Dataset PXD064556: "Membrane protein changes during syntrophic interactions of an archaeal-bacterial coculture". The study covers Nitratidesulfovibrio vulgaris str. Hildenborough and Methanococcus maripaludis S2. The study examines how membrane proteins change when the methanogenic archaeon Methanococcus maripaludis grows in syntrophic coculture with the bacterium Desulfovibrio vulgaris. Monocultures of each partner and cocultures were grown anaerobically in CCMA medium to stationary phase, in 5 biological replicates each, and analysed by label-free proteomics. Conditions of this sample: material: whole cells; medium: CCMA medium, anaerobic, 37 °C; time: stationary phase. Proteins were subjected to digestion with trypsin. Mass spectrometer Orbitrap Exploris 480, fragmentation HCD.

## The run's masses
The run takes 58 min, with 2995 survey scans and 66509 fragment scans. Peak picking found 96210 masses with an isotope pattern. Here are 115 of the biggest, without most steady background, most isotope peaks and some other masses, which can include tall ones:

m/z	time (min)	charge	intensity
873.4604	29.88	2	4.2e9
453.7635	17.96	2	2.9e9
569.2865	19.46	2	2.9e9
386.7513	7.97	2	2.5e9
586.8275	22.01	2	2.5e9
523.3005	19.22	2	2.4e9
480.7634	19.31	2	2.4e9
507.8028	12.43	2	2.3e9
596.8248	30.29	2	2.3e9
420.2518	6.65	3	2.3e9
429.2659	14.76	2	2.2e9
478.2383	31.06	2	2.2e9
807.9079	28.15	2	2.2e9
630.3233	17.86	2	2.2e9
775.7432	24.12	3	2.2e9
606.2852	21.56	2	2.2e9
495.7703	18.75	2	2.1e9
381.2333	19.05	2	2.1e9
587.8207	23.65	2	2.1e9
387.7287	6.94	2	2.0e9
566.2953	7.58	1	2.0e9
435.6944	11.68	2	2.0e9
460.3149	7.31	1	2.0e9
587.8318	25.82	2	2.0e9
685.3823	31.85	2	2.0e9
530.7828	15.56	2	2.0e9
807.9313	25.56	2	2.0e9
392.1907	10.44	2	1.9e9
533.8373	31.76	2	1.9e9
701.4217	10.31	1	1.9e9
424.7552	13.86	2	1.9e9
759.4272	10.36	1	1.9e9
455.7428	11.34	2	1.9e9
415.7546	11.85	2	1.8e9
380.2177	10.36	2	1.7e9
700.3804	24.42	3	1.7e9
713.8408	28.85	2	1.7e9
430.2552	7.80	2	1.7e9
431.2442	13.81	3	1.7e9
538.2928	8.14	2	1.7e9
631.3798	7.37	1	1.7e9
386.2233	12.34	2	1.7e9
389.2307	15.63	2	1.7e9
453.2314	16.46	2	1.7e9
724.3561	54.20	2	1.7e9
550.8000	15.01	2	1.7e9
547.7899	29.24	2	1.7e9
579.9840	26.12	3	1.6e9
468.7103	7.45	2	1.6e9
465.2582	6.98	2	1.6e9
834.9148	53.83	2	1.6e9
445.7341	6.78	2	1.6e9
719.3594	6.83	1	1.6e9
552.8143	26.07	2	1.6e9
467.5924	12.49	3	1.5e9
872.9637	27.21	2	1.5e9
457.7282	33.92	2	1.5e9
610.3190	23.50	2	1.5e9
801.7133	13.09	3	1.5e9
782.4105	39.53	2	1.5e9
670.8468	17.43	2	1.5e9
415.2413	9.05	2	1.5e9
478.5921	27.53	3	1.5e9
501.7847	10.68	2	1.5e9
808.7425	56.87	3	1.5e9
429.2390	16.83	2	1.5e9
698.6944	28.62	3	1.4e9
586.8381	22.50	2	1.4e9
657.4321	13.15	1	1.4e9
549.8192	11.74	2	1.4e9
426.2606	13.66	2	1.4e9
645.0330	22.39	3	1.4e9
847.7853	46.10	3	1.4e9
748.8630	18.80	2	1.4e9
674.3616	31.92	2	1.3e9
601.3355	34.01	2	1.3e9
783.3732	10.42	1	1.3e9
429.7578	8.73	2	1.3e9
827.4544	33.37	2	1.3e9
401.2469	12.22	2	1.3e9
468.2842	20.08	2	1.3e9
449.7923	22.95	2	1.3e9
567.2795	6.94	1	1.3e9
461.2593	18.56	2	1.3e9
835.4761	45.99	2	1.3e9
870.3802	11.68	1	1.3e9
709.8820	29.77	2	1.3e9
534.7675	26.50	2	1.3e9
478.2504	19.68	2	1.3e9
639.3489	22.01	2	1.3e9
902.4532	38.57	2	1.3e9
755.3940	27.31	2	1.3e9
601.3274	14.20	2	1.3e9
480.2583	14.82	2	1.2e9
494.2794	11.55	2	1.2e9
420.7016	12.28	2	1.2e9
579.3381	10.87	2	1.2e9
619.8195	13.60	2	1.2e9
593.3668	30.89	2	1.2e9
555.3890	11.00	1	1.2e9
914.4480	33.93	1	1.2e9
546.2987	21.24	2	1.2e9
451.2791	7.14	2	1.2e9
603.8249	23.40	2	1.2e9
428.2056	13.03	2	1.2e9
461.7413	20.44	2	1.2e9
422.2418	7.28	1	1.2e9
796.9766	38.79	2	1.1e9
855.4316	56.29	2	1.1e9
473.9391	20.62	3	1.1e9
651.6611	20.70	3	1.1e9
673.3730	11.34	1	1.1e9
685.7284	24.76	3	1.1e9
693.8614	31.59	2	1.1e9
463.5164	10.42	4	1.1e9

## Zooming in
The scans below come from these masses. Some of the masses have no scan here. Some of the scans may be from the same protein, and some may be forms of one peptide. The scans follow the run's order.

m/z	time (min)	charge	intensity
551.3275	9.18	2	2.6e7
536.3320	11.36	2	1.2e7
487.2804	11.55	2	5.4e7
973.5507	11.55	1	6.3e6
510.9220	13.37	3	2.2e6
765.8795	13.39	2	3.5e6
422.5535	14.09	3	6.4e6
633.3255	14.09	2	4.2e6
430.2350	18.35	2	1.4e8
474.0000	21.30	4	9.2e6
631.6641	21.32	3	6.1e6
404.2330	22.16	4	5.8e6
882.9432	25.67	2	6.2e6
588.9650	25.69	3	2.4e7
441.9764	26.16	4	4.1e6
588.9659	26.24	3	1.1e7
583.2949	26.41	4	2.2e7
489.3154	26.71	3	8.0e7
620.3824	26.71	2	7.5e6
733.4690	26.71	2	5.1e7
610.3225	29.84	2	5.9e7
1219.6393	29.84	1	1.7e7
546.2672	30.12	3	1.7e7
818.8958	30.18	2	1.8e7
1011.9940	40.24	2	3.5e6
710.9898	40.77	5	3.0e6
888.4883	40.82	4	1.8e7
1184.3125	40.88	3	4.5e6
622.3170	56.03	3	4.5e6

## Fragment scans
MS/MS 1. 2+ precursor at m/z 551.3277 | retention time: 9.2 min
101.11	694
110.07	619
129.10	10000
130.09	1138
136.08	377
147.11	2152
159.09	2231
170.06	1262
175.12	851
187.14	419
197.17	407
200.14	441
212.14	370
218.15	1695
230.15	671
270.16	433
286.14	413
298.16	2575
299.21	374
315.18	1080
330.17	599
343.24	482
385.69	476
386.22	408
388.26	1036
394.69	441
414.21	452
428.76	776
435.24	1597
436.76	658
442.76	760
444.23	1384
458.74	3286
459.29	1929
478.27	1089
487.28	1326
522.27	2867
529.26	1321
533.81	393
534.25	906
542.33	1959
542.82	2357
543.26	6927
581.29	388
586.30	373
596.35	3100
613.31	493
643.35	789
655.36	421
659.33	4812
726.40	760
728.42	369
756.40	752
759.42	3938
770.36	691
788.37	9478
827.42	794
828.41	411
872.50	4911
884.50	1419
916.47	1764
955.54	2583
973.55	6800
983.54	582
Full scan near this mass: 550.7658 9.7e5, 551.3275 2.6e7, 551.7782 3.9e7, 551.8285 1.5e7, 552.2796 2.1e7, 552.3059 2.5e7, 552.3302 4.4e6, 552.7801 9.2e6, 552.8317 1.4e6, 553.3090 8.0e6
Assignment: KTLYHAGLAK (99%)
Source protein: Small ribosomal subunit protein uS3 (rpsC, Q72CH4, Nitratidesulfovibrio vulgaris)
Ions assigned: y1 at 147.11 | y2 at 218.15 | y4 at 388.26 | y5 at 459.29 | y6 at 596.35 | y7 at 759.42 | y8 at 872.50 | y8^2+ at 436.76 | y9 at 973.55 | y9^2+ at 487.28 | b2 at 230.15 | b3 at 343.24 | b7^2+ at 386.22 | b8 at 884.50 | b8^2+ at 442.76 | b9 at 955.54 | b9^2+ at 478.27 | y1-H2O at 129.10 | y1-NH3 at 130.09 | y2-H2O at 200.14 | b2-H2O at 212.14 | a1 at 101.11 | p-NH3^2+ at 542.82 | imm. H at 110.07 | imm. Y at 136.08
Apparently also in the isolation window: WKEHSPYR [z=2] - y1 at 175.12 | b2 at 315.18 | y3 at 435.24 | b3 at 444.23 | y4 at 522.27 | b4 at 581.29 | y5 at 659.33 | y6 at 788.37 | y7 at 916.47

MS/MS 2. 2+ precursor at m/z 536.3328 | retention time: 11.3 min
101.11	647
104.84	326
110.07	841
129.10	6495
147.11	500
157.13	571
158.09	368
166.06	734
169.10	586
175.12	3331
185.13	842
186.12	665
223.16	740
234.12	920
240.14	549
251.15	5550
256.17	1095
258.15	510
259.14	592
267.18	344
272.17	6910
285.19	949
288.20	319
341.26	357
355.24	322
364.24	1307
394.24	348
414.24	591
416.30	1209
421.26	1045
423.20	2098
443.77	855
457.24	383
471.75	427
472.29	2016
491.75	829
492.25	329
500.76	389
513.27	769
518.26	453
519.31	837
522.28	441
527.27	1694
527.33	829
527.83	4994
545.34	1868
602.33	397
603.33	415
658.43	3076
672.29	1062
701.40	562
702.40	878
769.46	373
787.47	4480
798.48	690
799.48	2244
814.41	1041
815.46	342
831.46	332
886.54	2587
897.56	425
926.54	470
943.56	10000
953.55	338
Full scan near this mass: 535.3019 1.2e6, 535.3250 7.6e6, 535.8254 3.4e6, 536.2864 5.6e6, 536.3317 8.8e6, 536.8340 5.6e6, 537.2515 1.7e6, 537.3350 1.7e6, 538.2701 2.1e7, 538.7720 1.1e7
Assignment: KGVEIEKLR (99%)
Source protein: Small ribosomal subunit protein uS3 (rpsC, Q72CH4, Nitratidesulfovibrio vulgaris)
Ions assigned: y1 at 175.12 | y2 at 288.20 | y3 at 416.30 | y4 at 545.34 | y5 at 658.43 | y6 at 787.47 | y6^2+ at 394.24 | y7 at 886.54 | y7^2+ at 443.77 | y8 at 943.56 | y8^2+ at 472.29 | b2 at 186.12 | b3 at 285.19 | b4 at 414.24 | y1-NH3 at 158.09 | y6-H2O at 769.46 | y8-NH3 at 926.54 | b2-NH3 at 169.10 | b3-H2O at 267.18 | a1 at 101.11 | p-H2O^2+ at 527.33
Apparently also in the isolation window: IAAIVSKDPR [z=2] - b2 at 185.13 | b3 at 256.17 | y2 at 272.17 | y5 at 602.33 | y6 at 701.40 | b8 at 798.48

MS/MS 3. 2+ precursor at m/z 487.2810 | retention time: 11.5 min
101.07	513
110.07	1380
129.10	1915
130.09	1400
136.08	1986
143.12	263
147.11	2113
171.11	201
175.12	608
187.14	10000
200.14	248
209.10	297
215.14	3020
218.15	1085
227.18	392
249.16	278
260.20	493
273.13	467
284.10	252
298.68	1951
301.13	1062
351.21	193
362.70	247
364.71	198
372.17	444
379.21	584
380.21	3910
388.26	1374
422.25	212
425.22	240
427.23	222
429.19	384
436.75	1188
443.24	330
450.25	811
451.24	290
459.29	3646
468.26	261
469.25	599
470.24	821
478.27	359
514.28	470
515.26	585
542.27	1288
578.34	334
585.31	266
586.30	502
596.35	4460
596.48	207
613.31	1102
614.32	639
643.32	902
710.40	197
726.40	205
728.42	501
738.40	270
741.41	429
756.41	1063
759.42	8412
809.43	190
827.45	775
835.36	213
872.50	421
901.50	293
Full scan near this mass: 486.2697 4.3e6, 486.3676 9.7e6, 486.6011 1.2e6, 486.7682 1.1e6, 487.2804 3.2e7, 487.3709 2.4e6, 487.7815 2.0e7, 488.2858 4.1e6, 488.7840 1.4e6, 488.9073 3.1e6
Compared with scan 1, this peptide measures about 128.09 Da lighter. Recurring here: that scan's y1, y2, y4, y5, y6, y7, y8 and y8^2+. Shifted by that mass: that scan's b3 to 215.14 (b2 here), b8 to 756.41 (b7 here), b9 to 827.45 (b8 here).
Assignment: TLYHAGLAK (99%)
Source protein: Small ribosomal subunit protein uS3 (rpsC, Q72CH4, Nitratidesulfovibrio vulgaris)
Ions assigned: y1 at 147.11 | y2 at 218.15 | y4 at 388.26 | y5 at 459.29 | y6 at 596.35 | y6^2+ at 298.68 | y7 at 759.42 | y7^2+ at 380.21 | y8 at 872.50 | y8^2+ at 436.75 | b2 at 215.14 | b4 at 515.26 | b5 at 586.30 | b6 at 643.32 | b7 at 756.41 | b8 at 827.45 | y1-H2O at 129.10 | y1-NH3 at 130.09 | y2-H2O at 200.14 | b7-H2O at 738.40 | b8-H2O at 809.43 | a2 at 187.14 | a7 at 728.42 | p-H2O^2+ at 478.27 | int GL-CO at 143.12 | int GL at 171.11 | int HA at 209.10 | int YH-CO at 273.13 | int YH at 301.13 | int YHA at 372.17 | int HAGL at 379.21 | int YHAG at 429.19 | imm. H at 110.07 | imm. Y at 136.08

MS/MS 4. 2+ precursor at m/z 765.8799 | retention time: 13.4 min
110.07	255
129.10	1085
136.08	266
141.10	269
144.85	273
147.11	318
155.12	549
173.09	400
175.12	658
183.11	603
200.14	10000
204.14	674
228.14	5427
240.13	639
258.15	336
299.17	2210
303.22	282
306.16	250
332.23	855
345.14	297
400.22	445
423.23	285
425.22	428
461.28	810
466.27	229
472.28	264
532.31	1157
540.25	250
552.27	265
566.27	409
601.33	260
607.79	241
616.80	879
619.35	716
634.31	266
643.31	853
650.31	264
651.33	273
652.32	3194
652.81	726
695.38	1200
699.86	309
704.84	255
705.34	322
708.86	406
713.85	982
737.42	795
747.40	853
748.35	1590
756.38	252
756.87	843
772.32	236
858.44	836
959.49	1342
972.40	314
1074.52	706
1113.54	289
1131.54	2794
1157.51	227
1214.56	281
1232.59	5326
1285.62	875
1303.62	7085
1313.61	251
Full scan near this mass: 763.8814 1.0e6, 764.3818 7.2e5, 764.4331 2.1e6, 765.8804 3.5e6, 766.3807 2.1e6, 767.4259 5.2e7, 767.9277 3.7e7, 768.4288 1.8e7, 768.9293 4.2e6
Assignment: NIATGDTYYAEKGK (99%)
Source protein: Bifunctional NADP phosphatase/NAD kinase (MMP1489, Q6LX63, Methanococcus maripaludis)
Ions assigned: y1 at 147.11 | y2 at 204.14 | y3 at 332.23 | y4 at 461.28 | y5 at 532.31 | y6 at 695.38 | y7 at 858.44 | y8 at 959.49 | y9 at 1074.52 | y10 at 1131.54 | y10^2+ at 566.27 | y11 at 1232.59 | y11^2+ at 616.80 | y12 at 1303.62 | y12^2+ at 652.32 | y13^2+ at 708.86 | b2 at 228.14 | b3 at 299.17 | b4 at 400.22 | y1-H2O at 129.10 | y10-H2O at 1113.54 | y11-H2O at 1214.56 | y11-H2O^2+ at 607.79 | y12-H2O at 1285.62 | y12-H2O^2+ at 643.31 | y13-H2O^2+ at 699.86 | a2 at 200.14 | p-H2O^2+ at 756.87 | int AT at 173.09 | int EK-H2O at 240.13 | int EK at 258.15 | int ATGD at 345.14 | imm. Y at 136.08

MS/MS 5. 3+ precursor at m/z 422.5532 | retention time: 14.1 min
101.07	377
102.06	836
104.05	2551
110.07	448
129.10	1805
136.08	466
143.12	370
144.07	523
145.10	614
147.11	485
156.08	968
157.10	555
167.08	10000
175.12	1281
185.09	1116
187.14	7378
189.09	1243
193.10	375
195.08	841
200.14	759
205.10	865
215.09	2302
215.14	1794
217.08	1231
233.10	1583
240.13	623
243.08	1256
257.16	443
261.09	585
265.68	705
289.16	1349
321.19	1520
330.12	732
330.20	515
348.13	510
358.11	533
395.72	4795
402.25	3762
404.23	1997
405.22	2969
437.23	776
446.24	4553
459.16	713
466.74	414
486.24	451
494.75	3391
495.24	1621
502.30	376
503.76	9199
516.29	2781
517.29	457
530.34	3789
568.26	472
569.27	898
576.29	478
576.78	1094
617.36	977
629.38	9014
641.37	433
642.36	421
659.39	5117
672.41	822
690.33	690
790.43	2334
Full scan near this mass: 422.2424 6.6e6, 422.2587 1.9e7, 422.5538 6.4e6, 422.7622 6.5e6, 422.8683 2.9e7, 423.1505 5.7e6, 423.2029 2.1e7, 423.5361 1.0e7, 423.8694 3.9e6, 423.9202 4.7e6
Assignment: LGYNKNWQSR (90%)
Source protein: Small ribosomal subunit protein uS3 (rpsC, Q72CH4, Nitratidesulfovibrio vulgaris)
Ions assigned: y1 at 175.12 | y4 at 576.29 | y5 at 690.33 | y7^2+ at 466.74 | y9^2+ at 576.78 | y9-NH3^2+ at 568.26 | a2 at 143.12 | imm. Q at 101.07 | imm. Y at 136.08
Apparently also in the isolation window: EMDTMEKLNR [z=3] - b2 at 261.09 | y2 at 289.16 | y3 at 402.25 | y4 at 530.34 | y5 at 659.39 | y6 at 790.43

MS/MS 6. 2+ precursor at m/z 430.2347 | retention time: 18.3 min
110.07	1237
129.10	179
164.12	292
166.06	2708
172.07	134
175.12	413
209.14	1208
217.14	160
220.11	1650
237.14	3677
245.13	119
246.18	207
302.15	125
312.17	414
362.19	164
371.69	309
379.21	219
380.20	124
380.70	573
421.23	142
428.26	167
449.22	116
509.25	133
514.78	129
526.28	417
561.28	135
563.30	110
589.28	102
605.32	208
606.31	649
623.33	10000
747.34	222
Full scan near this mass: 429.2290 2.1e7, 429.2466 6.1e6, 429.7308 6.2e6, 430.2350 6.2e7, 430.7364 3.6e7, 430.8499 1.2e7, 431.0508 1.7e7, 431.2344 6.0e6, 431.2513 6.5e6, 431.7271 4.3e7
Assignment: VHPFGFR (99%)
Source protein: Small ribosomal subunit protein uS3 (rpsC, Q72CH4, Nitratidesulfovibrio vulgaris)
Ions assigned: y1 at 175.12 | y3 at 379.21 | y4 at 526.28 | y5 at 623.33 | y5^2+ at 312.17 | y6^2+ at 380.70 | b2 at 237.14 | y3-NH3 at 362.19 | y4-NH3 at 509.25 | y5-NH3 at 606.31 | a2 at 209.14 | p-H2O^2+ at 421.23 | int PF-CO at 217.14 | int PF at 245.13 | int PFG at 302.15 | int PFGF at 449.22 | imm. H at 110.07

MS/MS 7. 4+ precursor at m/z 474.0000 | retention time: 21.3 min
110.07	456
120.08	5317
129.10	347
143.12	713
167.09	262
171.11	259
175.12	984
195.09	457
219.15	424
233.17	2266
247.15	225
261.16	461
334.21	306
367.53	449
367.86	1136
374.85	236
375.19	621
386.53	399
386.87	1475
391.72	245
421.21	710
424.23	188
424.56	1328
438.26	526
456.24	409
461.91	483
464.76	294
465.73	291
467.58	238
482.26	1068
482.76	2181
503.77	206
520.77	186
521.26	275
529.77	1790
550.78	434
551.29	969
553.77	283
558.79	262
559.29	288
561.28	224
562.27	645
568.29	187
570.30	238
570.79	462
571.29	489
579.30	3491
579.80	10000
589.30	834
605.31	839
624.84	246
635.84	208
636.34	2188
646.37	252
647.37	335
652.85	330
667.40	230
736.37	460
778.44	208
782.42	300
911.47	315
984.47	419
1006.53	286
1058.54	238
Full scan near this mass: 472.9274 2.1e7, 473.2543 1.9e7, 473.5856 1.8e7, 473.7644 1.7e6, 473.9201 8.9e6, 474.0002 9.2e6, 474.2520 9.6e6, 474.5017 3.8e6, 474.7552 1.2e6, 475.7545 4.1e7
Assignment: KEYPAFVFEDHNIRK (99%)
Source protein: Small ribosomal subunit protein uS3 (rpsC, Q72CH4, Nitratidesulfovibrio vulgaris)
Ions assigned: y5 at 667.40 | y5^2+ at 334.21 | y6 at 782.42 | y6^2+ at 391.72 | y7 at 911.47 | y7^2+ at 456.24 | y8 at 1058.54 | y8^2+ at 529.77 | y9^2+ at 579.30 | y10^2+ at 652.85 | b3 at 421.21 | b5 at 589.30 | b6 at 736.37 | y1-H2O at 129.10 | y8-H2O^2+ at 520.77 | y8-NH3^2+ at 521.26 | y9-H2O^2+ at 570.30 | y9-NH3^2+ at 570.79 | b5-H2O at 571.29 | b8-H2O^2+ at 482.76 | imm. H at 110.07 | imm. F at 120.08

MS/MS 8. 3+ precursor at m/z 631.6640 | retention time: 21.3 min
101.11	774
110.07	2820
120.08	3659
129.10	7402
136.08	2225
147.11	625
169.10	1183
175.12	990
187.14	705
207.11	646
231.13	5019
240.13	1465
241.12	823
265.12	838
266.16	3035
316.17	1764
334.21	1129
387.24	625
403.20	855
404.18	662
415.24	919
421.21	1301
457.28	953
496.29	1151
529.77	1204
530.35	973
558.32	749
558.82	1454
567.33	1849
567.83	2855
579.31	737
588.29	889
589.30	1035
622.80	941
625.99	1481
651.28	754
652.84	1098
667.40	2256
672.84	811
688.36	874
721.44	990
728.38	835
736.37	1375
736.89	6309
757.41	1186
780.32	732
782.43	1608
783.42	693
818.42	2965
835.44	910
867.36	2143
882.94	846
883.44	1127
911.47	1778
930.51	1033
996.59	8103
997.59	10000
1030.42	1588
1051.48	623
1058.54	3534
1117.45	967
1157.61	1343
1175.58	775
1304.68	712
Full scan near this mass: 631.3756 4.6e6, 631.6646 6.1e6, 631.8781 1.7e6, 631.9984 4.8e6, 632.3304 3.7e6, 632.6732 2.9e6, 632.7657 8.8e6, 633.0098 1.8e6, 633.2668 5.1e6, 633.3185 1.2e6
The same neutral mass as scan 7, at another charge and at about the same time. The peaks in common include that scan's y5, y5^2+, y6, y7, y8, y8^2+, y9^2+ and y10^2+.
Assignment: KEYPAFVFEDHNIRK (99%)
Source protein: Small ribosomal subunit protein uS3 (rpsC, Q72CH4, Nitratidesulfovibrio vulgaris)
Ions assigned: y1 at 147.11 | y5 at 667.40 | y5^2+ at 334.21 | y6 at 782.43 | y7 at 911.47 | y8 at 1058.54 | y8^2+ at 529.77 | y9 at 1157.61 | y9^2+ at 579.31 | y10 at 1304.68 | y10^2+ at 652.84 | y11^2+ at 688.36 | y12^2+ at 736.89 | y13^2+ at 818.42 | y14^2+ at 882.94 | b3 at 421.21 | b5 at 589.30 | b6 at 736.37 | b7 at 835.44 | y1-H2O at 129.10 | y12-NH3^2+ at 728.38 | b2-H2O at 240.13 | b2-NH3 at 241.12 | b3-H2O at 403.20 | b3-NH3 at 404.18 | a1 at 101.11 | p-NH3^3+ at 625.99 | int PA at 169.10 | int PAF at 316.17 | int PAFV at 415.24 | imm. H at 110.07 | imm. F at 120.08 | imm. Y at 136.08 | y14^2+ 13C at 883.44

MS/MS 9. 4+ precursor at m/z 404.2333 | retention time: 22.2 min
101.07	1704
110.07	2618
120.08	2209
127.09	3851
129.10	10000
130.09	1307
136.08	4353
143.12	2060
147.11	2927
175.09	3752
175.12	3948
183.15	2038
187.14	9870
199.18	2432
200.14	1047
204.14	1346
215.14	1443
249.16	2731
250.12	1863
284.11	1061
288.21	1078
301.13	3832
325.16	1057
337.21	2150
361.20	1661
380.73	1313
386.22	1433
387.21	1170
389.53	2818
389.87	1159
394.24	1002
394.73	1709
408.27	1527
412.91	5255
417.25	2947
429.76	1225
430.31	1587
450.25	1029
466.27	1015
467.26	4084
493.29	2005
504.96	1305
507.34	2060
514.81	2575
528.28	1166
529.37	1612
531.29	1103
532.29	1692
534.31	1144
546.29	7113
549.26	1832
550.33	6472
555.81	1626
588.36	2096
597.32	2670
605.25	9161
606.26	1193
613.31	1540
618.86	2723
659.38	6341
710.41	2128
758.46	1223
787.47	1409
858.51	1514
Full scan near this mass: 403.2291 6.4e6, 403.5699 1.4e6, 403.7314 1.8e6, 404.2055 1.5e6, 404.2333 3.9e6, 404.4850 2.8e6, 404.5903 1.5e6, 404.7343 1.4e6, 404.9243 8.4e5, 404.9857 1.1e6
Against scan 3, this peptide measures about 640.36 Da heavier. The peaks in common include scan 3's b2. Moved by the same mass, divided by the ion's charge: scan 3's y1 to 787.47 (y6 here), y2 to 858.51 (y7 here), y6^2+ to 618.86 (y11^2+ here).
Assignment: TLYHAGLAKIEIER (99%)
Source protein: Small ribosomal subunit protein uS3 (rpsC, Q72CH4, Nitratidesulfovibrio vulgaris)
Ions assigned: y1 at 175.12 | y3 at 417.25 | y4 at 546.29 | y5 at 659.38 | y6 at 787.47 | y6^2+ at 394.24 | y7 at 858.51 | y7^2+ at 429.76 | y9^2+ at 514.81 | y10^2+ at 550.33 | y11^2+ at 618.86 | y11^3+ at 412.91 | y12^3+ at 467.26 | y13^3+ at 504.96 | b2 at 215.14 | y4-H2O at 528.28 | a2 at 187.14 | int AK at 200.14 | int YH at 301.13 | imm. H at 110.07 | imm. Y at 136.08

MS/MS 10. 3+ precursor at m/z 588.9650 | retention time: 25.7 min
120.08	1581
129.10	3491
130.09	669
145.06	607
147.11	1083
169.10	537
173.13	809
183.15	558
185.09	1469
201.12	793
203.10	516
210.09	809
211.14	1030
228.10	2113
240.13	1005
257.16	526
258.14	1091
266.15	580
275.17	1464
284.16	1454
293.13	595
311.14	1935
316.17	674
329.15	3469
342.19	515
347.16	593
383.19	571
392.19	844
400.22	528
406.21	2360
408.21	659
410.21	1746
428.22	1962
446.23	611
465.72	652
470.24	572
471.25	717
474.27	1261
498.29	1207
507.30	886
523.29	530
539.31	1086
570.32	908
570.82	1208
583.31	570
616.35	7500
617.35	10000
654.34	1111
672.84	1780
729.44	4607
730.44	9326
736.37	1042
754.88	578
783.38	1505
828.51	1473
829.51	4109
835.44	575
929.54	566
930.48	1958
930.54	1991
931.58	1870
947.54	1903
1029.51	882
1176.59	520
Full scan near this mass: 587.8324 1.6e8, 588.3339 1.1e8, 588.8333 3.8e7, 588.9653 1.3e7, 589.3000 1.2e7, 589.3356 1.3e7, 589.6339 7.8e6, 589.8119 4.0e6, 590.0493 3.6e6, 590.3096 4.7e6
Against scan 8, this peptide measures about 128.10 Da lighter. Shared peaks include scan 8's b6 and b7. Moved by the same mass, divided by the ion's charge: that scan's y5 to 539.31 (y4 here), y6 to 654.34 (y5 here), y7 to 783.38 (y6 here), y8^2+ to 465.72 (y7^2+ here), y9 to 1029.51 (y8 here).
Assignment: KEYPAFVFEDHNIR (90%)
Source protein: Small ribosomal subunit protein uS3 (rpsC, Q72CH4, Nitratidesulfovibrio vulgaris)
Ions assigned: y4 at 539.31 | y5 at 654.34 | y6 at 783.38 | y6^2+ at 392.19 | y7^2+ at 465.72 | y8 at 1029.51 | y9 at 1176.59 | y11^2+ at 672.84 | b2 at 258.14 | b6 at 736.37 | b7 at 835.44 | b2-H2O at 240.13 | imm. F at 120.08
Apparently also in the isolation window: GSTTVLPIMQK [z=2] - b2 at 145.06 | y1 at 147.11 | y2 at 275.17 | b4 at 347.16 | y3 at 406.21 | b5 at 446.23 | y5 at 616.35 | y6 at 729.44 | y7 at 828.51

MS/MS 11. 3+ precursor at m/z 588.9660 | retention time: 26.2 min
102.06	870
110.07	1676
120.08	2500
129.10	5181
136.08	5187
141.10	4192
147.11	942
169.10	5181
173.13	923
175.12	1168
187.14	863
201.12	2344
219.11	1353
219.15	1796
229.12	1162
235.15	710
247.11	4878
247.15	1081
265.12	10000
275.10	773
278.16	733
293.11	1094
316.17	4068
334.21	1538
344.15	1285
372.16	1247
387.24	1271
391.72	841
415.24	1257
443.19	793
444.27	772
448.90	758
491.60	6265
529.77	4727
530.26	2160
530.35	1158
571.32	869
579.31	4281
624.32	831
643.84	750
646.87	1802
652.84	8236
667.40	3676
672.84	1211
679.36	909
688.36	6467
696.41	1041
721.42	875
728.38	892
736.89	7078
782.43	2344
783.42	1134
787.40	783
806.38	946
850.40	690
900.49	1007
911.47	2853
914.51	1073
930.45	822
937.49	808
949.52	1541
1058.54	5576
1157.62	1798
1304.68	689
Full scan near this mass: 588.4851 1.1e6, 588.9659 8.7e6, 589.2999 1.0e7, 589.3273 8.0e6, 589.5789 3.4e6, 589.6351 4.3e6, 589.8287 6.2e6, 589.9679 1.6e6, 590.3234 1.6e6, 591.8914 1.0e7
Relative to scan 8, the neutral mass is about 128.09 Da lighter. The peaks in common include scan 8's y8, y8^2+, y9, y9^2+, y10, y10^2+, y11^2+ and y12^2+. Moved by the same mass: scan 8's b3 to 293.11 (b2 here).
Assignment: EYPAFVFEDHNIRK (99%)
Source protein: Small ribosomal subunit protein uS3 (rpsC, Q72CH4, Nitratidesulfovibrio vulgaris)
Ions assigned: y1 at 147.11 | y4 at 530.35 | y5 at 667.40 | y5^2+ at 334.21 | y6 at 782.43 | y6^2+ at 391.72 | y7 at 911.47 | y8 at 1058.54 | y8^2+ at 529.77 | y9 at 1157.62 | y9^2+ at 579.31 | y10 at 1304.68 | y10^2+ at 652.84 | y11^2+ at 688.36 | y12^2+ at 736.89 | y12^3+ at 491.60 | b2 at 293.11 | y1-H2O at 129.10 | y10-H2O^2+ at 643.84 | y11-H2O^2+ at 679.36 | y12-NH3^2+ at 728.38 | b2-H2O at 275.10 | b3-H2O at 372.16 | b4-H2O at 443.19 | a1 at 102.06 | a2 at 265.12 | int PA-CO at 141.10 | int PA at 169.10 | int AF at 219.11 | int FV-CO at 219.15 | int FV at 247.15 | int PAF at 316.17 | int PAFV at 415.24 | imm. H at 110.07 | imm. F at 120.08 | imm. Y at 136.08

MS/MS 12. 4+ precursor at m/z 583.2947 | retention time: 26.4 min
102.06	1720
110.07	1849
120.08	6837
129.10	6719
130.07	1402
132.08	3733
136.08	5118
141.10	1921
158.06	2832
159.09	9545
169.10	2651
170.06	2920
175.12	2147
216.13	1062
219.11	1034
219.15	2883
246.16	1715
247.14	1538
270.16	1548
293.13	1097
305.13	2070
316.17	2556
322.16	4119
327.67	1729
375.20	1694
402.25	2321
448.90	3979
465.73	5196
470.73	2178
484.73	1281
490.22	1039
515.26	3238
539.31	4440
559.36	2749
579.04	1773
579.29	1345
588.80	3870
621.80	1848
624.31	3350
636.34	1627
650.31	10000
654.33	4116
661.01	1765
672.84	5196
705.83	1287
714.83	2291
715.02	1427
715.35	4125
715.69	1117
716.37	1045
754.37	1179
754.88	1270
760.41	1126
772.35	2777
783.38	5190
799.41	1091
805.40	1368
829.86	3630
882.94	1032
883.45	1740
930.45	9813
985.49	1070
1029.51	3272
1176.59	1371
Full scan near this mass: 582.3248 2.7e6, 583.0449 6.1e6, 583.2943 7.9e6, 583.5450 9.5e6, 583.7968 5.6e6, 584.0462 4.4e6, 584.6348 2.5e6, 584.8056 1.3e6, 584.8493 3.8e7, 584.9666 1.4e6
Assignment: WYSKKEYPAFVFEDHNIR via the M+1 peak (99%)
Source protein: Small ribosomal subunit protein uS3 (rpsC, Q72CH4, Nitratidesulfovibrio vulgaris)
Ions assigned: y1 at 175.12 | y3 at 402.25 | y4 at 539.31 | y4^2+ at 270.16 | y5 at 654.33 | y5^2+ at 327.67 | y6 at 783.38 | y7 at 930.45 | y7^2+ at 465.73 | y8 at 1029.51 | y8^2+ at 515.26 | y9 at 1176.59 | y9^2+ at 588.80 | y10^2+ at 624.31 | y11^2+ at 672.84 | y11^3+ at 448.90 | y12^2+ at 754.37 | y14^2+ at 882.94 | y17^3+ at 715.02 | b7 at 985.49 | b7-NH3^2+ at 484.73 | a2 at 322.16 | int PA-CO at 141.10 | int PA at 169.10 | int SK at 216.13 | int AF at 219.11 | int FV-CO at 219.15 | int FV at 247.14 | int PAF at 316.17 | imm. E at 102.06 | imm. H at 110.07 | imm. F at 120.08 | imm. Y at 136.08 | imm. W at 159.09 | y12^2+ 13C at 754.88 | y14^2+ 13C at 883.45

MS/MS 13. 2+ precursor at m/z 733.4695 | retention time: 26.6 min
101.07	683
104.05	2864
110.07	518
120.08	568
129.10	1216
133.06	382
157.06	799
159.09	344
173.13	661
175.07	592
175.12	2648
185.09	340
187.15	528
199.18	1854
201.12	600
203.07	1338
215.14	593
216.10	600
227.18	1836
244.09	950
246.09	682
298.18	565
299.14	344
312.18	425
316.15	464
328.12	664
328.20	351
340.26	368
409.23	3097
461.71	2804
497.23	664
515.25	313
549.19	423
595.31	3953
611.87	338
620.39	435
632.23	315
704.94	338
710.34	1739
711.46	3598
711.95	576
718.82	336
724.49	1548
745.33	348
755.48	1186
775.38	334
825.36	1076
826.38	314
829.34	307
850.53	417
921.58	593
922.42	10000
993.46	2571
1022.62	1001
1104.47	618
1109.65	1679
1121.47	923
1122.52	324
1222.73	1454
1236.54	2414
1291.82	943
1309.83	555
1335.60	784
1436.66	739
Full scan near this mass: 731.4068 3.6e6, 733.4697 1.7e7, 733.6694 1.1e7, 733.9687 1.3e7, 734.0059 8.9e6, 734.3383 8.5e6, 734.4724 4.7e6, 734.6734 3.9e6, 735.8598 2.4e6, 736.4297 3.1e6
Assignment: LILSTARPGIVIGR (90%)
Source protein: Small ribosomal subunit protein uS3 (rpsC, Q72CH4, Nitratidesulfovibrio vulgaris)
Ions assigned: y1 at 175.12 | y7 at 711.46 | y12^2+ at 620.39 | b2 at 227.18 | b3 at 340.26 | b7 at 755.48 | b13 at 1291.82 | y3-NH3 at 328.20 | y8-NH3 at 850.53 | y9-NH3 at 921.58 | y10-NH3 at 1022.62 | y11-NH3 at 1109.65 | y12-NH3 at 1222.73 | y12-NH3^2+ at 611.87 | a2 at 199.18
Apparently also in the isolation window: SDMNTTLTVDQAPDDWPHR [z=3] - b2 at 203.07 | y2 at 312.18 | y3 at 409.23 | y4 at 595.31 | y5 at 710.34 | y7 at 922.42 | y8 at 993.46 | y10 at 1236.54 | y12 at 1436.66

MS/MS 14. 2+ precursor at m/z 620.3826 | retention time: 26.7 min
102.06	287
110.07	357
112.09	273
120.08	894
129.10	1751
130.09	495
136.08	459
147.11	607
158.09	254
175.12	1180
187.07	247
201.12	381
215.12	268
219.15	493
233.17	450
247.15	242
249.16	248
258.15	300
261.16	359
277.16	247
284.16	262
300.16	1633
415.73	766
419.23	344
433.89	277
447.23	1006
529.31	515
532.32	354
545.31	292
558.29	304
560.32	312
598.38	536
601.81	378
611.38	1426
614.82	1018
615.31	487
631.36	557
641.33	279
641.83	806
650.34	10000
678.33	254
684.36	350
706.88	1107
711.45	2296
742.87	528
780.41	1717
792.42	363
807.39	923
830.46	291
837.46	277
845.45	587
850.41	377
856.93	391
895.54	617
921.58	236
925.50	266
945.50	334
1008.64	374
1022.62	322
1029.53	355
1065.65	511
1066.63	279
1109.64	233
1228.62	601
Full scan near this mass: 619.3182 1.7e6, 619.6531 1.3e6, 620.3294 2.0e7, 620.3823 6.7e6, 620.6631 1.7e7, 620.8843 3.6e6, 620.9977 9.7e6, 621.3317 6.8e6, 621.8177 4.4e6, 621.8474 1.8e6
Against scan 13, the neutral mass is about 226.17 Da lighter. The two peak together, so the shorter may have broken off the longer in the ion source. Shared peaks include that scan's y1 and y7. Moved by the same mass: that scan's b7 to 529.31 (b5 here), b13 to 1065.65 (b11 here).
Assignment: LSTARPGIVIGR (80%); alternatively something unlisted (20%)
Source protein: Small ribosomal subunit protein uS3 (rpsC, Q72CH4, Nitratidesulfovibrio vulgaris), if the peptide is right
Ions assigned: y1 at 175.12 | y7 at 711.45 | b2 at 201.12 | b5 at 529.31 | b9 at 895.54 | b10 at 1008.64 | b11 at 1065.65 | y1-NH3 at 158.09 | y2-NH3 at 215.12 | y10-NH3 at 1022.62 | b3-H2O at 284.16 | p-H2O^2+ at 611.38 | imm. R-NH3 at 112.09

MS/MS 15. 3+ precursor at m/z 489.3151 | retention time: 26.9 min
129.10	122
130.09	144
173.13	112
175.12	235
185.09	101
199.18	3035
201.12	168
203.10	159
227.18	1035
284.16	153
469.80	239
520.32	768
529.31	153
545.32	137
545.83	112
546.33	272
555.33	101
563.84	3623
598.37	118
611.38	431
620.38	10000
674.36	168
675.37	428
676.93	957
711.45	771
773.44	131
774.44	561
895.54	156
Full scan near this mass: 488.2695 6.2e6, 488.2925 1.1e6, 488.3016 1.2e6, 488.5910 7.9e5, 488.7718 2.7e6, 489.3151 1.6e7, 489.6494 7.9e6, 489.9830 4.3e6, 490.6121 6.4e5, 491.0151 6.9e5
The same neutral mass as scan 13, in a different charge state and at about the same time. Shared peaks include scan 13's b2, y1, y7 and y12^2+.
Assignment: LILSTARPGIVIGR (99%)
Source protein: Small ribosomal subunit protein uS3 (rpsC, Q72CH4, Nitratidesulfovibrio vulgaris)
Ions assigned: y1 at 175.12 | y7 at 711.45 | y9^2+ at 469.80 | y10^2+ at 520.32 | y11^2+ at 563.84 | y12^2+ at 620.38 | y13^2+ at 676.93 | b2 at 227.18 | y12-H2O^2+ at 611.38 | a2 at 199.18 | int LS-CO at 173.13 | int LS at 201.12

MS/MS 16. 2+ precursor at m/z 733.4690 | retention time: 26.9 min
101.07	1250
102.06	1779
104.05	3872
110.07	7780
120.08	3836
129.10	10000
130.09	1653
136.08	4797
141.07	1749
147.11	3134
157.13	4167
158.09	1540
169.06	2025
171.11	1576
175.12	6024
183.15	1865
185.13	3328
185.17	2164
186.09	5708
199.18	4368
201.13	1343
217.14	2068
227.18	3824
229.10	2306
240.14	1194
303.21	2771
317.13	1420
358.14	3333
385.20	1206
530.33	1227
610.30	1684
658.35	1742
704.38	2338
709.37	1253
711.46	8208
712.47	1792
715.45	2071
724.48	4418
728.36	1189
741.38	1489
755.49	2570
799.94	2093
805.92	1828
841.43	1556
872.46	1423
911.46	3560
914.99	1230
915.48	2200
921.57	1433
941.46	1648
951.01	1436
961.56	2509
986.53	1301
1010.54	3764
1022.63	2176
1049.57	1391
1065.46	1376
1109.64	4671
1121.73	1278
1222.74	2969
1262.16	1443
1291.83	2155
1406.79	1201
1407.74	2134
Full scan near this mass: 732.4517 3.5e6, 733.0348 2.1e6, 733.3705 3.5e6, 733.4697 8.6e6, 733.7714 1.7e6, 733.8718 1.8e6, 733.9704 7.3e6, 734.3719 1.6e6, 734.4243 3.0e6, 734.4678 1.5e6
Same neutral mass as scan 15, in a different charge state and at about the same time. The peaks in common include that scan's b2, y1 and y7.
Assignment: LILSTARPGIVIGR (90%)
Source protein: Small ribosomal subunit protein uS3 (rpsC, Q72CH4, Nitratidesulfovibrio vulgaris)
Ions assigned: y1 at 175.12 | y7 at 711.46 | b2 at 227.18 | b7 at 755.49 | b10 at 1022.63 | b11 at 1121.73 | b13 at 1291.83 | y1-NH3 at 158.09 | y9-NH3 at 921.57 | y11-NH3 at 1109.64 | y12-NH3 at 1222.74 | a2 at 199.18

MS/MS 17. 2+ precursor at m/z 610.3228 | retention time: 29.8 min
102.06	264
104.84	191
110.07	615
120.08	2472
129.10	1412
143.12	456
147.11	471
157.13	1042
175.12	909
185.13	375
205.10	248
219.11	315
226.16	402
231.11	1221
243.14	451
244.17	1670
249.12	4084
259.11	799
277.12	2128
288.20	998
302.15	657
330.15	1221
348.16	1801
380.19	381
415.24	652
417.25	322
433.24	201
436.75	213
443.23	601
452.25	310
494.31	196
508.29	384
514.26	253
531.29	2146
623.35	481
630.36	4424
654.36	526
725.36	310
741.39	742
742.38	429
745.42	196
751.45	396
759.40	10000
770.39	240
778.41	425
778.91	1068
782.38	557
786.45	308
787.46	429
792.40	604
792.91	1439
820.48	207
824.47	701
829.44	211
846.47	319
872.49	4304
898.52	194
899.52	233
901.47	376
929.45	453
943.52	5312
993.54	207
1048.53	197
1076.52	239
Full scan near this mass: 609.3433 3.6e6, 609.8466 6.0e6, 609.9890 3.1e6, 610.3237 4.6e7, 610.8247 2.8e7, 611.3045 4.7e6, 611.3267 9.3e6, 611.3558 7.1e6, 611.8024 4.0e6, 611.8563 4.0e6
Assignment: EFAIEVNEIR (99%)
Source protein: Small ribosomal subunit protein uS3 (rpsC, Q72CH4, Nitratidesulfovibrio vulgaris)
Ions assigned: y1 at 175.12 | y2 at 288.20 | y3 at 417.25 | y4 at 531.29 | y5 at 630.36 | y6 at 759.40 | y7 at 872.49 | y7^2+ at 436.75 | y8 at 943.52 | b2 at 277.12 | b3 at 348.16 | y4-NH3 at 514.26 | y6-H2O at 741.39 | y6-NH3 at 742.38 | b2-H2O at 259.11 | b3-H2O at 330.15 | b4-H2O at 443.23 | a1 at 102.06 | a2 at 249.12 | int AI-CO at 157.13 | int AI at 185.13 | int FA at 219.11 | int IE at 243.14 | imm. F at 120.08

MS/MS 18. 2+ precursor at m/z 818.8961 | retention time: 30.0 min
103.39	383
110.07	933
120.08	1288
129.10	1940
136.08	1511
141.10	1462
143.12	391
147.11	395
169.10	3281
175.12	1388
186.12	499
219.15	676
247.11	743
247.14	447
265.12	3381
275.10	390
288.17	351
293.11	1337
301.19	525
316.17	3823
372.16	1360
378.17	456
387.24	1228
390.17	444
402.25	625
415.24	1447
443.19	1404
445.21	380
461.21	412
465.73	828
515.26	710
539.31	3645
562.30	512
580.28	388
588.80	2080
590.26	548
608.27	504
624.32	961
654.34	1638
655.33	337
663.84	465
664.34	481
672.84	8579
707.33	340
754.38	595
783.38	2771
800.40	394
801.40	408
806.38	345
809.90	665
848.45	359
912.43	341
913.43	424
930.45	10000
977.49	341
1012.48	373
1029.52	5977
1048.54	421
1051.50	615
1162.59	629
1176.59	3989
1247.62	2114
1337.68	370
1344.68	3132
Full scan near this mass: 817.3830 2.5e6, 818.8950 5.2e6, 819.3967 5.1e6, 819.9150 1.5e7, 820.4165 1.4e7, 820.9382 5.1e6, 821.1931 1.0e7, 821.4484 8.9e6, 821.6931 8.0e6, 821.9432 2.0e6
Relative to scan 10, the neutral mass is about 128.10 Da lighter. Shared peaks include scan 10's y4, y5, y6, y7^2+, y8, y9 and y11^2+. Moved by the same mass: scan 10's b6 to 608.27 (b5 here).
Assignment: EYPAFVFEDHNIR (99%)
Source protein: Small ribosomal subunit protein uS3 (rpsC, Q72CH4, Nitratidesulfovibrio vulgaris)
Ions assigned: y1 at 175.12 | y3 at 402.25 | y4 at 539.31 | y5 at 654.34 | y6 at 783.38 | y7 at 930.45 | y7^2+ at 465.73 | y8 at 1029.52 | y8^2+ at 515.26 | y9 at 1176.59 | y9^2+ at 588.80 | y10 at 1247.62 | y10^2+ at 624.32 | y11 at 1344.68 | y11^2+ at 672.84 | y12^2+ at 754.38 | b2 at 293.11 | b3 at 390.17 | b4 at 461.21 | b5 at 608.27 | y8-NH3 at 1012.48 | y9-NH3^2+ at 580.28 | y11-H2O^2+ at 663.84 | b2-H2O at 275.10 | b3-H2O at 372.16 | b4-H2O at 443.19 | a2 at 265.12 | p-H2O^2+ at 809.90 | int PA-CO at 141.10 | int PA at 169.10 | int FV-CO at 219.15 | int FV at 247.14 | int PAF at 316.17 | int PAFV at 415.24 | imm. H at 110.07 | imm. F at 120.08 | imm. Y at 136.08 | y11-H2O^2+ 13C at 664.34

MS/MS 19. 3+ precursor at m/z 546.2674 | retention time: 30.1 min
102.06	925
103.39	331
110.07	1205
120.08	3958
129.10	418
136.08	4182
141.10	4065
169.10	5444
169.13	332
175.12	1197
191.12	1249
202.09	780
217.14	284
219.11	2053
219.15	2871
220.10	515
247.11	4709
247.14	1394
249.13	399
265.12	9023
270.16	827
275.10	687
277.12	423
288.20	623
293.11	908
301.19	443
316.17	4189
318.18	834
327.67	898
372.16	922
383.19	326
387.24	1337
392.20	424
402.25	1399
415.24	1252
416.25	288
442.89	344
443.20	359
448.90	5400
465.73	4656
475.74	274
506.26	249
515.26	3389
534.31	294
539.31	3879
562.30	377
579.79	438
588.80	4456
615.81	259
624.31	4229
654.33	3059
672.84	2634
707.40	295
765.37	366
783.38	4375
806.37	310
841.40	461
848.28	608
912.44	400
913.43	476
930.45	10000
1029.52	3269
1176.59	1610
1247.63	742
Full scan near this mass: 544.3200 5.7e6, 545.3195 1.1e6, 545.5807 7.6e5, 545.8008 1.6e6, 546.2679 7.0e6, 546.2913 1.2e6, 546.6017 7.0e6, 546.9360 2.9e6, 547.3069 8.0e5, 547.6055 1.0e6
The same neutral mass as scan 18, at another charge and at about the same time. Recurring here: that scan's y7^2+, y8, y8^2+, y9, y9^2+, y10, y10^2+ and y11^2+.
Assignment: EYPAFVFEDHNIR (99%)
Source protein: Small ribosomal subunit protein uS3 (rpsC, Q72CH4, Nitratidesulfovibrio vulgaris)
Ions assigned: y1 at 175.12 | y2 at 288.20 | y3 at 402.25 | y4 at 539.31 | y4^2+ at 270.16 | y5 at 654.33 | y5^2+ at 327.67 | y6 at 783.38 | y7 at 930.45 | y7^2+ at 465.73 | y8 at 1029.52 | y8^2+ at 515.26 | y9 at 1176.59 | y9^2+ at 588.80 | y10 at 1247.63 | y10^2+ at 624.31 | y11^2+ at 672.84 | y11^3+ at 448.90 | b2 at 293.11 | y6-H2O at 765.37 | y6-H2O^2+ at 383.19 | y7-H2O at 912.44 | y8-H2O^2+ at 506.26 | y9-H2O^2+ at 579.79 | b2-H2O at 275.10 | b3-H2O at 372.16 | a1 at 102.06 | a2 at 265.12 | int PA-CO at 141.10 | int PA at 169.10 | int AF-CO at 191.12 | int AF at 219.11 | int FV-CO at 219.15 | int FV at 247.14 | int FE-CO at 249.13 | int FE at 277.12 | int PAF at 316.17 | int AFV at 318.18 | int PAFV at 415.24 | int PAFVF at 562.30 | imm. H at 110.07 | imm. F at 120.08 | imm. Y at 136.08

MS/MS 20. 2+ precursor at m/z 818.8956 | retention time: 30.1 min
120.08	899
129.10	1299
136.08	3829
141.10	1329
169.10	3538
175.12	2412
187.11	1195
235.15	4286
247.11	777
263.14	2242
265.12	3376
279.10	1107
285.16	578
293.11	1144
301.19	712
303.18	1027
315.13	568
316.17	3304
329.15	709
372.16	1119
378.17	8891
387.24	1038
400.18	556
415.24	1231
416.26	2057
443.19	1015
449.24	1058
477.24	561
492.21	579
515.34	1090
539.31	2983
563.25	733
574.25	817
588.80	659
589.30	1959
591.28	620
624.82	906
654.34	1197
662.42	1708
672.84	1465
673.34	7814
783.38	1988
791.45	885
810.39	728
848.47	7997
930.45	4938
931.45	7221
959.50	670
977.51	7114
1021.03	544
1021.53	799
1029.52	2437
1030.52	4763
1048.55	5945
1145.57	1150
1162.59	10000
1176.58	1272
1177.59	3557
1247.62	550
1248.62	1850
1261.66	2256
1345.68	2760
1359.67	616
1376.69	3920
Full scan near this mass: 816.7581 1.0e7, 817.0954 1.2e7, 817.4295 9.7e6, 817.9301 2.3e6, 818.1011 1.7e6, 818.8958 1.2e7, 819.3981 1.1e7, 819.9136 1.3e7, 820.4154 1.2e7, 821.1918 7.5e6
Same precursor as scan 18 and at about the same time. The peaks in common include scan 18's y5, y6, y7, y8, y9, y9^2+, y10 and y11^2+.
Assignment: EYPAFVFEDHNIR (99%)
Source protein: Small ribosomal subunit protein uS3 (rpsC, Q72CH4, Nitratidesulfovibrio vulgaris)
Ions assigned: y1 at 175.12 | y4 at 539.31 | y5 at 654.34 | y6 at 783.38 | y7 at 930.45 | y8 at 1029.52 | y9 at 1176.58 | y9^2+ at 588.80 | y10 at 1247.62 | y11^2+ at 672.84 | b2 at 293.11 | b3-H2O at 372.16 | b4-H2O at 443.19 | a2 at 265.12 | int PAF at 316.17 | int PAFV at 415.24 | imm. F at 120.08 | imm. Y at 136.08

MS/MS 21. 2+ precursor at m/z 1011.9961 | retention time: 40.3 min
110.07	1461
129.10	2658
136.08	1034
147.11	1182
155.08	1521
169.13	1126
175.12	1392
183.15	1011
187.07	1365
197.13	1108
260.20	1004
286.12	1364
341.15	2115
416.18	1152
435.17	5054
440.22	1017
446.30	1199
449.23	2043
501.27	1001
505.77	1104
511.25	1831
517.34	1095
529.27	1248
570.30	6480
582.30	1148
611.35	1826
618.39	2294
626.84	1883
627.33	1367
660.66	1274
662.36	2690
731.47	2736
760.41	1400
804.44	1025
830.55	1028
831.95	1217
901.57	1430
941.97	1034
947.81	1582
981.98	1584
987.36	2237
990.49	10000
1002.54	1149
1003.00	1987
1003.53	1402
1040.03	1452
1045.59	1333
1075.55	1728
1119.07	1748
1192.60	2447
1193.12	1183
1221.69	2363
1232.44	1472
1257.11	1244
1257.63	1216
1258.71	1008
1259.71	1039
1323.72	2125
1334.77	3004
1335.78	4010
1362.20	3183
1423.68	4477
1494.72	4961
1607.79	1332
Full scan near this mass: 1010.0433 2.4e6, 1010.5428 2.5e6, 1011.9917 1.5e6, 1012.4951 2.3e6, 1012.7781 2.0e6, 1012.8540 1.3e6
Assignment: no reliable match

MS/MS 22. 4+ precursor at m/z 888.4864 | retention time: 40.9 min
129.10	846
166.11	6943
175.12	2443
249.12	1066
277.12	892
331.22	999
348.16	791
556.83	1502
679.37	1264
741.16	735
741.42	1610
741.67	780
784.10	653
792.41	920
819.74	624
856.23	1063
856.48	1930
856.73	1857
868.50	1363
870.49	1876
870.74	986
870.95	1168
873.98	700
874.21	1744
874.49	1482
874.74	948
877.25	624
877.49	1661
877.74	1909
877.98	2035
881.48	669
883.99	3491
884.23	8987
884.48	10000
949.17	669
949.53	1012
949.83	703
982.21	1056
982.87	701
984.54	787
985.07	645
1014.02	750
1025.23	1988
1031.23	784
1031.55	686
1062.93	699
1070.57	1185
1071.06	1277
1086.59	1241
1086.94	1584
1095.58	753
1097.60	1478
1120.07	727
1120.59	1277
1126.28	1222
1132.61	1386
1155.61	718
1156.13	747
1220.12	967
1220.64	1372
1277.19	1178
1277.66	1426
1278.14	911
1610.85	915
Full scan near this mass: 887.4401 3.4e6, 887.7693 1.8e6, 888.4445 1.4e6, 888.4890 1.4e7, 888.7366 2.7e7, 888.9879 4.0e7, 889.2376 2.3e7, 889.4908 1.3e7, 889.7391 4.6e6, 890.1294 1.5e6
Against scan 17, this peptide measures about 2331.29 Da heavier. The peaks in common include that scan's b2, b3 and y1.
Assignment: EFAIEVNEIRRPEVESQLVAENIALQLERR (90%)
Source protein: Small ribosomal subunit protein uS3 (rpsC, Q72CH4, Nitratidesulfovibrio vulgaris)
Ions assigned: y1 at 175.12 | y2 at 331.22 | y2^2+ at 166.11 | y9^2+ at 556.83 | y15^2+ at 870.49 | y17^2+ at 984.54 | y19^2+ at 1097.60 | y20^3+ at 784.10 | y29^4+ at 856.23 | b2 at 277.12 | b3 at 348.16 | b11^2+ at 679.37 | b13^2+ at 792.41 | b17^2+ at 1014.02 | b18^2+ at 1070.57 | b19^2+ at 1120.07 | b20^2+ at 1155.61 | b21^2+ at 1220.12 | b27^3+ at 1031.23 | b28^2+ at 1610.85 | b29^3+ at 1126.28 | y7-NH3 at 868.50 | a2 at 249.12 | p-H2O^4+ at 883.99 | p-NH3^4+ at 884.23 | y29^4+ 13C at 856.48 | y29^4+ 13C2 at 856.73 | p-NH3^4+ 13C at 884.48

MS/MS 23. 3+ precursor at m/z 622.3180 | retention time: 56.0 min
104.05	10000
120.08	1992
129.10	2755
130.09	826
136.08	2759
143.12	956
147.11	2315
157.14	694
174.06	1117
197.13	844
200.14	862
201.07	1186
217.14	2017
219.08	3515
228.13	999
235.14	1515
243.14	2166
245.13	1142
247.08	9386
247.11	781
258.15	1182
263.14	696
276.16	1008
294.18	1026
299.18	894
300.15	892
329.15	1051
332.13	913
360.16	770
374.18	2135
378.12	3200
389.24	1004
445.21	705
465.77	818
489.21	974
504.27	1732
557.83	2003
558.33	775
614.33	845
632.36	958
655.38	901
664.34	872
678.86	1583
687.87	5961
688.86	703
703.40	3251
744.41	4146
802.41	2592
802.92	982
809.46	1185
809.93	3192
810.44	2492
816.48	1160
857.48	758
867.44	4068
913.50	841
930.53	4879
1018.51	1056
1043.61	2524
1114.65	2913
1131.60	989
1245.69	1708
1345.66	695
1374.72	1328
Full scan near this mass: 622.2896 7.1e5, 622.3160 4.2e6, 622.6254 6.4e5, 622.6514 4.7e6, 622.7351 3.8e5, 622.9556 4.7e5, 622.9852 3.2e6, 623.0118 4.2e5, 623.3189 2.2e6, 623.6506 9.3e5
Assignment: MDMLEMALNIAKDIEK (99%)
Source protein: Bifunctional NADP phosphatase/NAD kinase (MMP1489, Q6LX63, Methanococcus maripaludis)
Ions assigned: y1 at 147.11 | y2 at 276.16 | y3 at 389.24 | y4 at 504.27 | y5 at 632.36 | y6 at 703.40 | y7 at 816.48 | y8 at 930.53 | y8^2+ at 465.77 | y9 at 1043.61 | y10 at 1114.65 | y10^2+ at 557.83 | y11 at 1245.69 | y12 at 1374.72 | y12^2+ at 687.87 | y13^2+ at 744.41 | y14^2+ at 809.93 | y15^2+ at 867.44 | b2 at 247.08 | b3 at 378.12 | y1-H2O at 129.10 | y1-NH3 at 130.09 | y2-H2O at 258.15 | y8-NH3 at 913.50 | y12-H2O^2+ at 678.86 | a2 at 219.08 | int AK at 200.14 | int ML-CO at 217.14 | int LN at 228.13 | int LE at 243.14 | int ML at 245.13 | int EMA at 332.13 | int DML at 360.16 | int MLE at 374.18 | int LEMA at 445.21 | imm. M at 104.05

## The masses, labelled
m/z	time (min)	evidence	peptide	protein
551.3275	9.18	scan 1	KTLYHAGLAK	rpsC
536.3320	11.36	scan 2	KGVEIEKLR	rpsC
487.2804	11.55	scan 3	TLYHAGLAK	rpsC
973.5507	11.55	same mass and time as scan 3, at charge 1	TLYHAGLAK	rpsC
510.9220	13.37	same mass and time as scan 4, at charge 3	NIATGDTYYAEKGK	MMP1489
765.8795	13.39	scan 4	NIATGDTYYAEKGK	MMP1489
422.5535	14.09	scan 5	LGYNKNWQSR	rpsC
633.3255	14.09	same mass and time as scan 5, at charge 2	LGYNKNWQSR	rpsC
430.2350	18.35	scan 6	VHPFGFR	rpsC
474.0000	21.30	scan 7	KEYPAFVFEDHNIRK	rpsC
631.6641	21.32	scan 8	KEYPAFVFEDHNIRK	rpsC
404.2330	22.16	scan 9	TLYHAGLAKIEIER	rpsC
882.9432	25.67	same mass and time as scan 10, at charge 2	KEYPAFVFEDHNIR	rpsC
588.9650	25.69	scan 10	KEYPAFVFEDHNIR	rpsC
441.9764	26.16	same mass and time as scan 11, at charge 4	EYPAFVFEDHNIRK	rpsC
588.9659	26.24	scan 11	EYPAFVFEDHNIRK	rpsC
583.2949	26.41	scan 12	WYSKKEYPAFVFEDHNIR via the M+1 peak	rpsC
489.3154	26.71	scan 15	LILSTARPGIVIGR	rpsC
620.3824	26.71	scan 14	LSTARPGIVIGR (uncertain)	rpsC, if the peptide is right
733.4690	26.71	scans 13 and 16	LILSTARPGIVIGR	rpsC
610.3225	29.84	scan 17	EFAIEVNEIR	rpsC
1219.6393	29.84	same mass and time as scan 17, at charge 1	EFAIEVNEIR	rpsC
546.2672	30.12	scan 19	EYPAFVFEDHNIR	rpsC
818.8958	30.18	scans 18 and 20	EYPAFVFEDHNIR	rpsC
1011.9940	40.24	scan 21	no label	-
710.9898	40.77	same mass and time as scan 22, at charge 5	EFAIEVNEIRRPEVESQLVAENIALQLERR	rpsC
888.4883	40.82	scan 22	EFAIEVNEIRRPEVESQLVAENIALQLERR	rpsC
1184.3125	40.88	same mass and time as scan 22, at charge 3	EFAIEVNEIRRPEVESQLVAENIALQLERR	rpsC
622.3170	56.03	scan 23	MDMLEMALNIAKDIEK	MMP1489

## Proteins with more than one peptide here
- Scans 1, 2, 3, 5, 6, 7, 8, 9, 10, 11, 12, 13, 15, 16, 17, 18, 19, 20 and 22: 14 peptides of Small ribosomal subunit protein uS3 (rpsC, Q72CH4, Nitratidesulfovibrio vulgaris). These scans cover residues 5-40, 44-58, 65-87 and 97-126 of its 212 residues. Scan 14 may belong here too.
- Scans 4 and 23: 2 peptides of Bifunctional NADP phosphatase/NAD kinase (MMP1489, Q6LX63, Methanococcus maripaludis). These scans cover residues 1-16 and 135-148 of its 566 residues.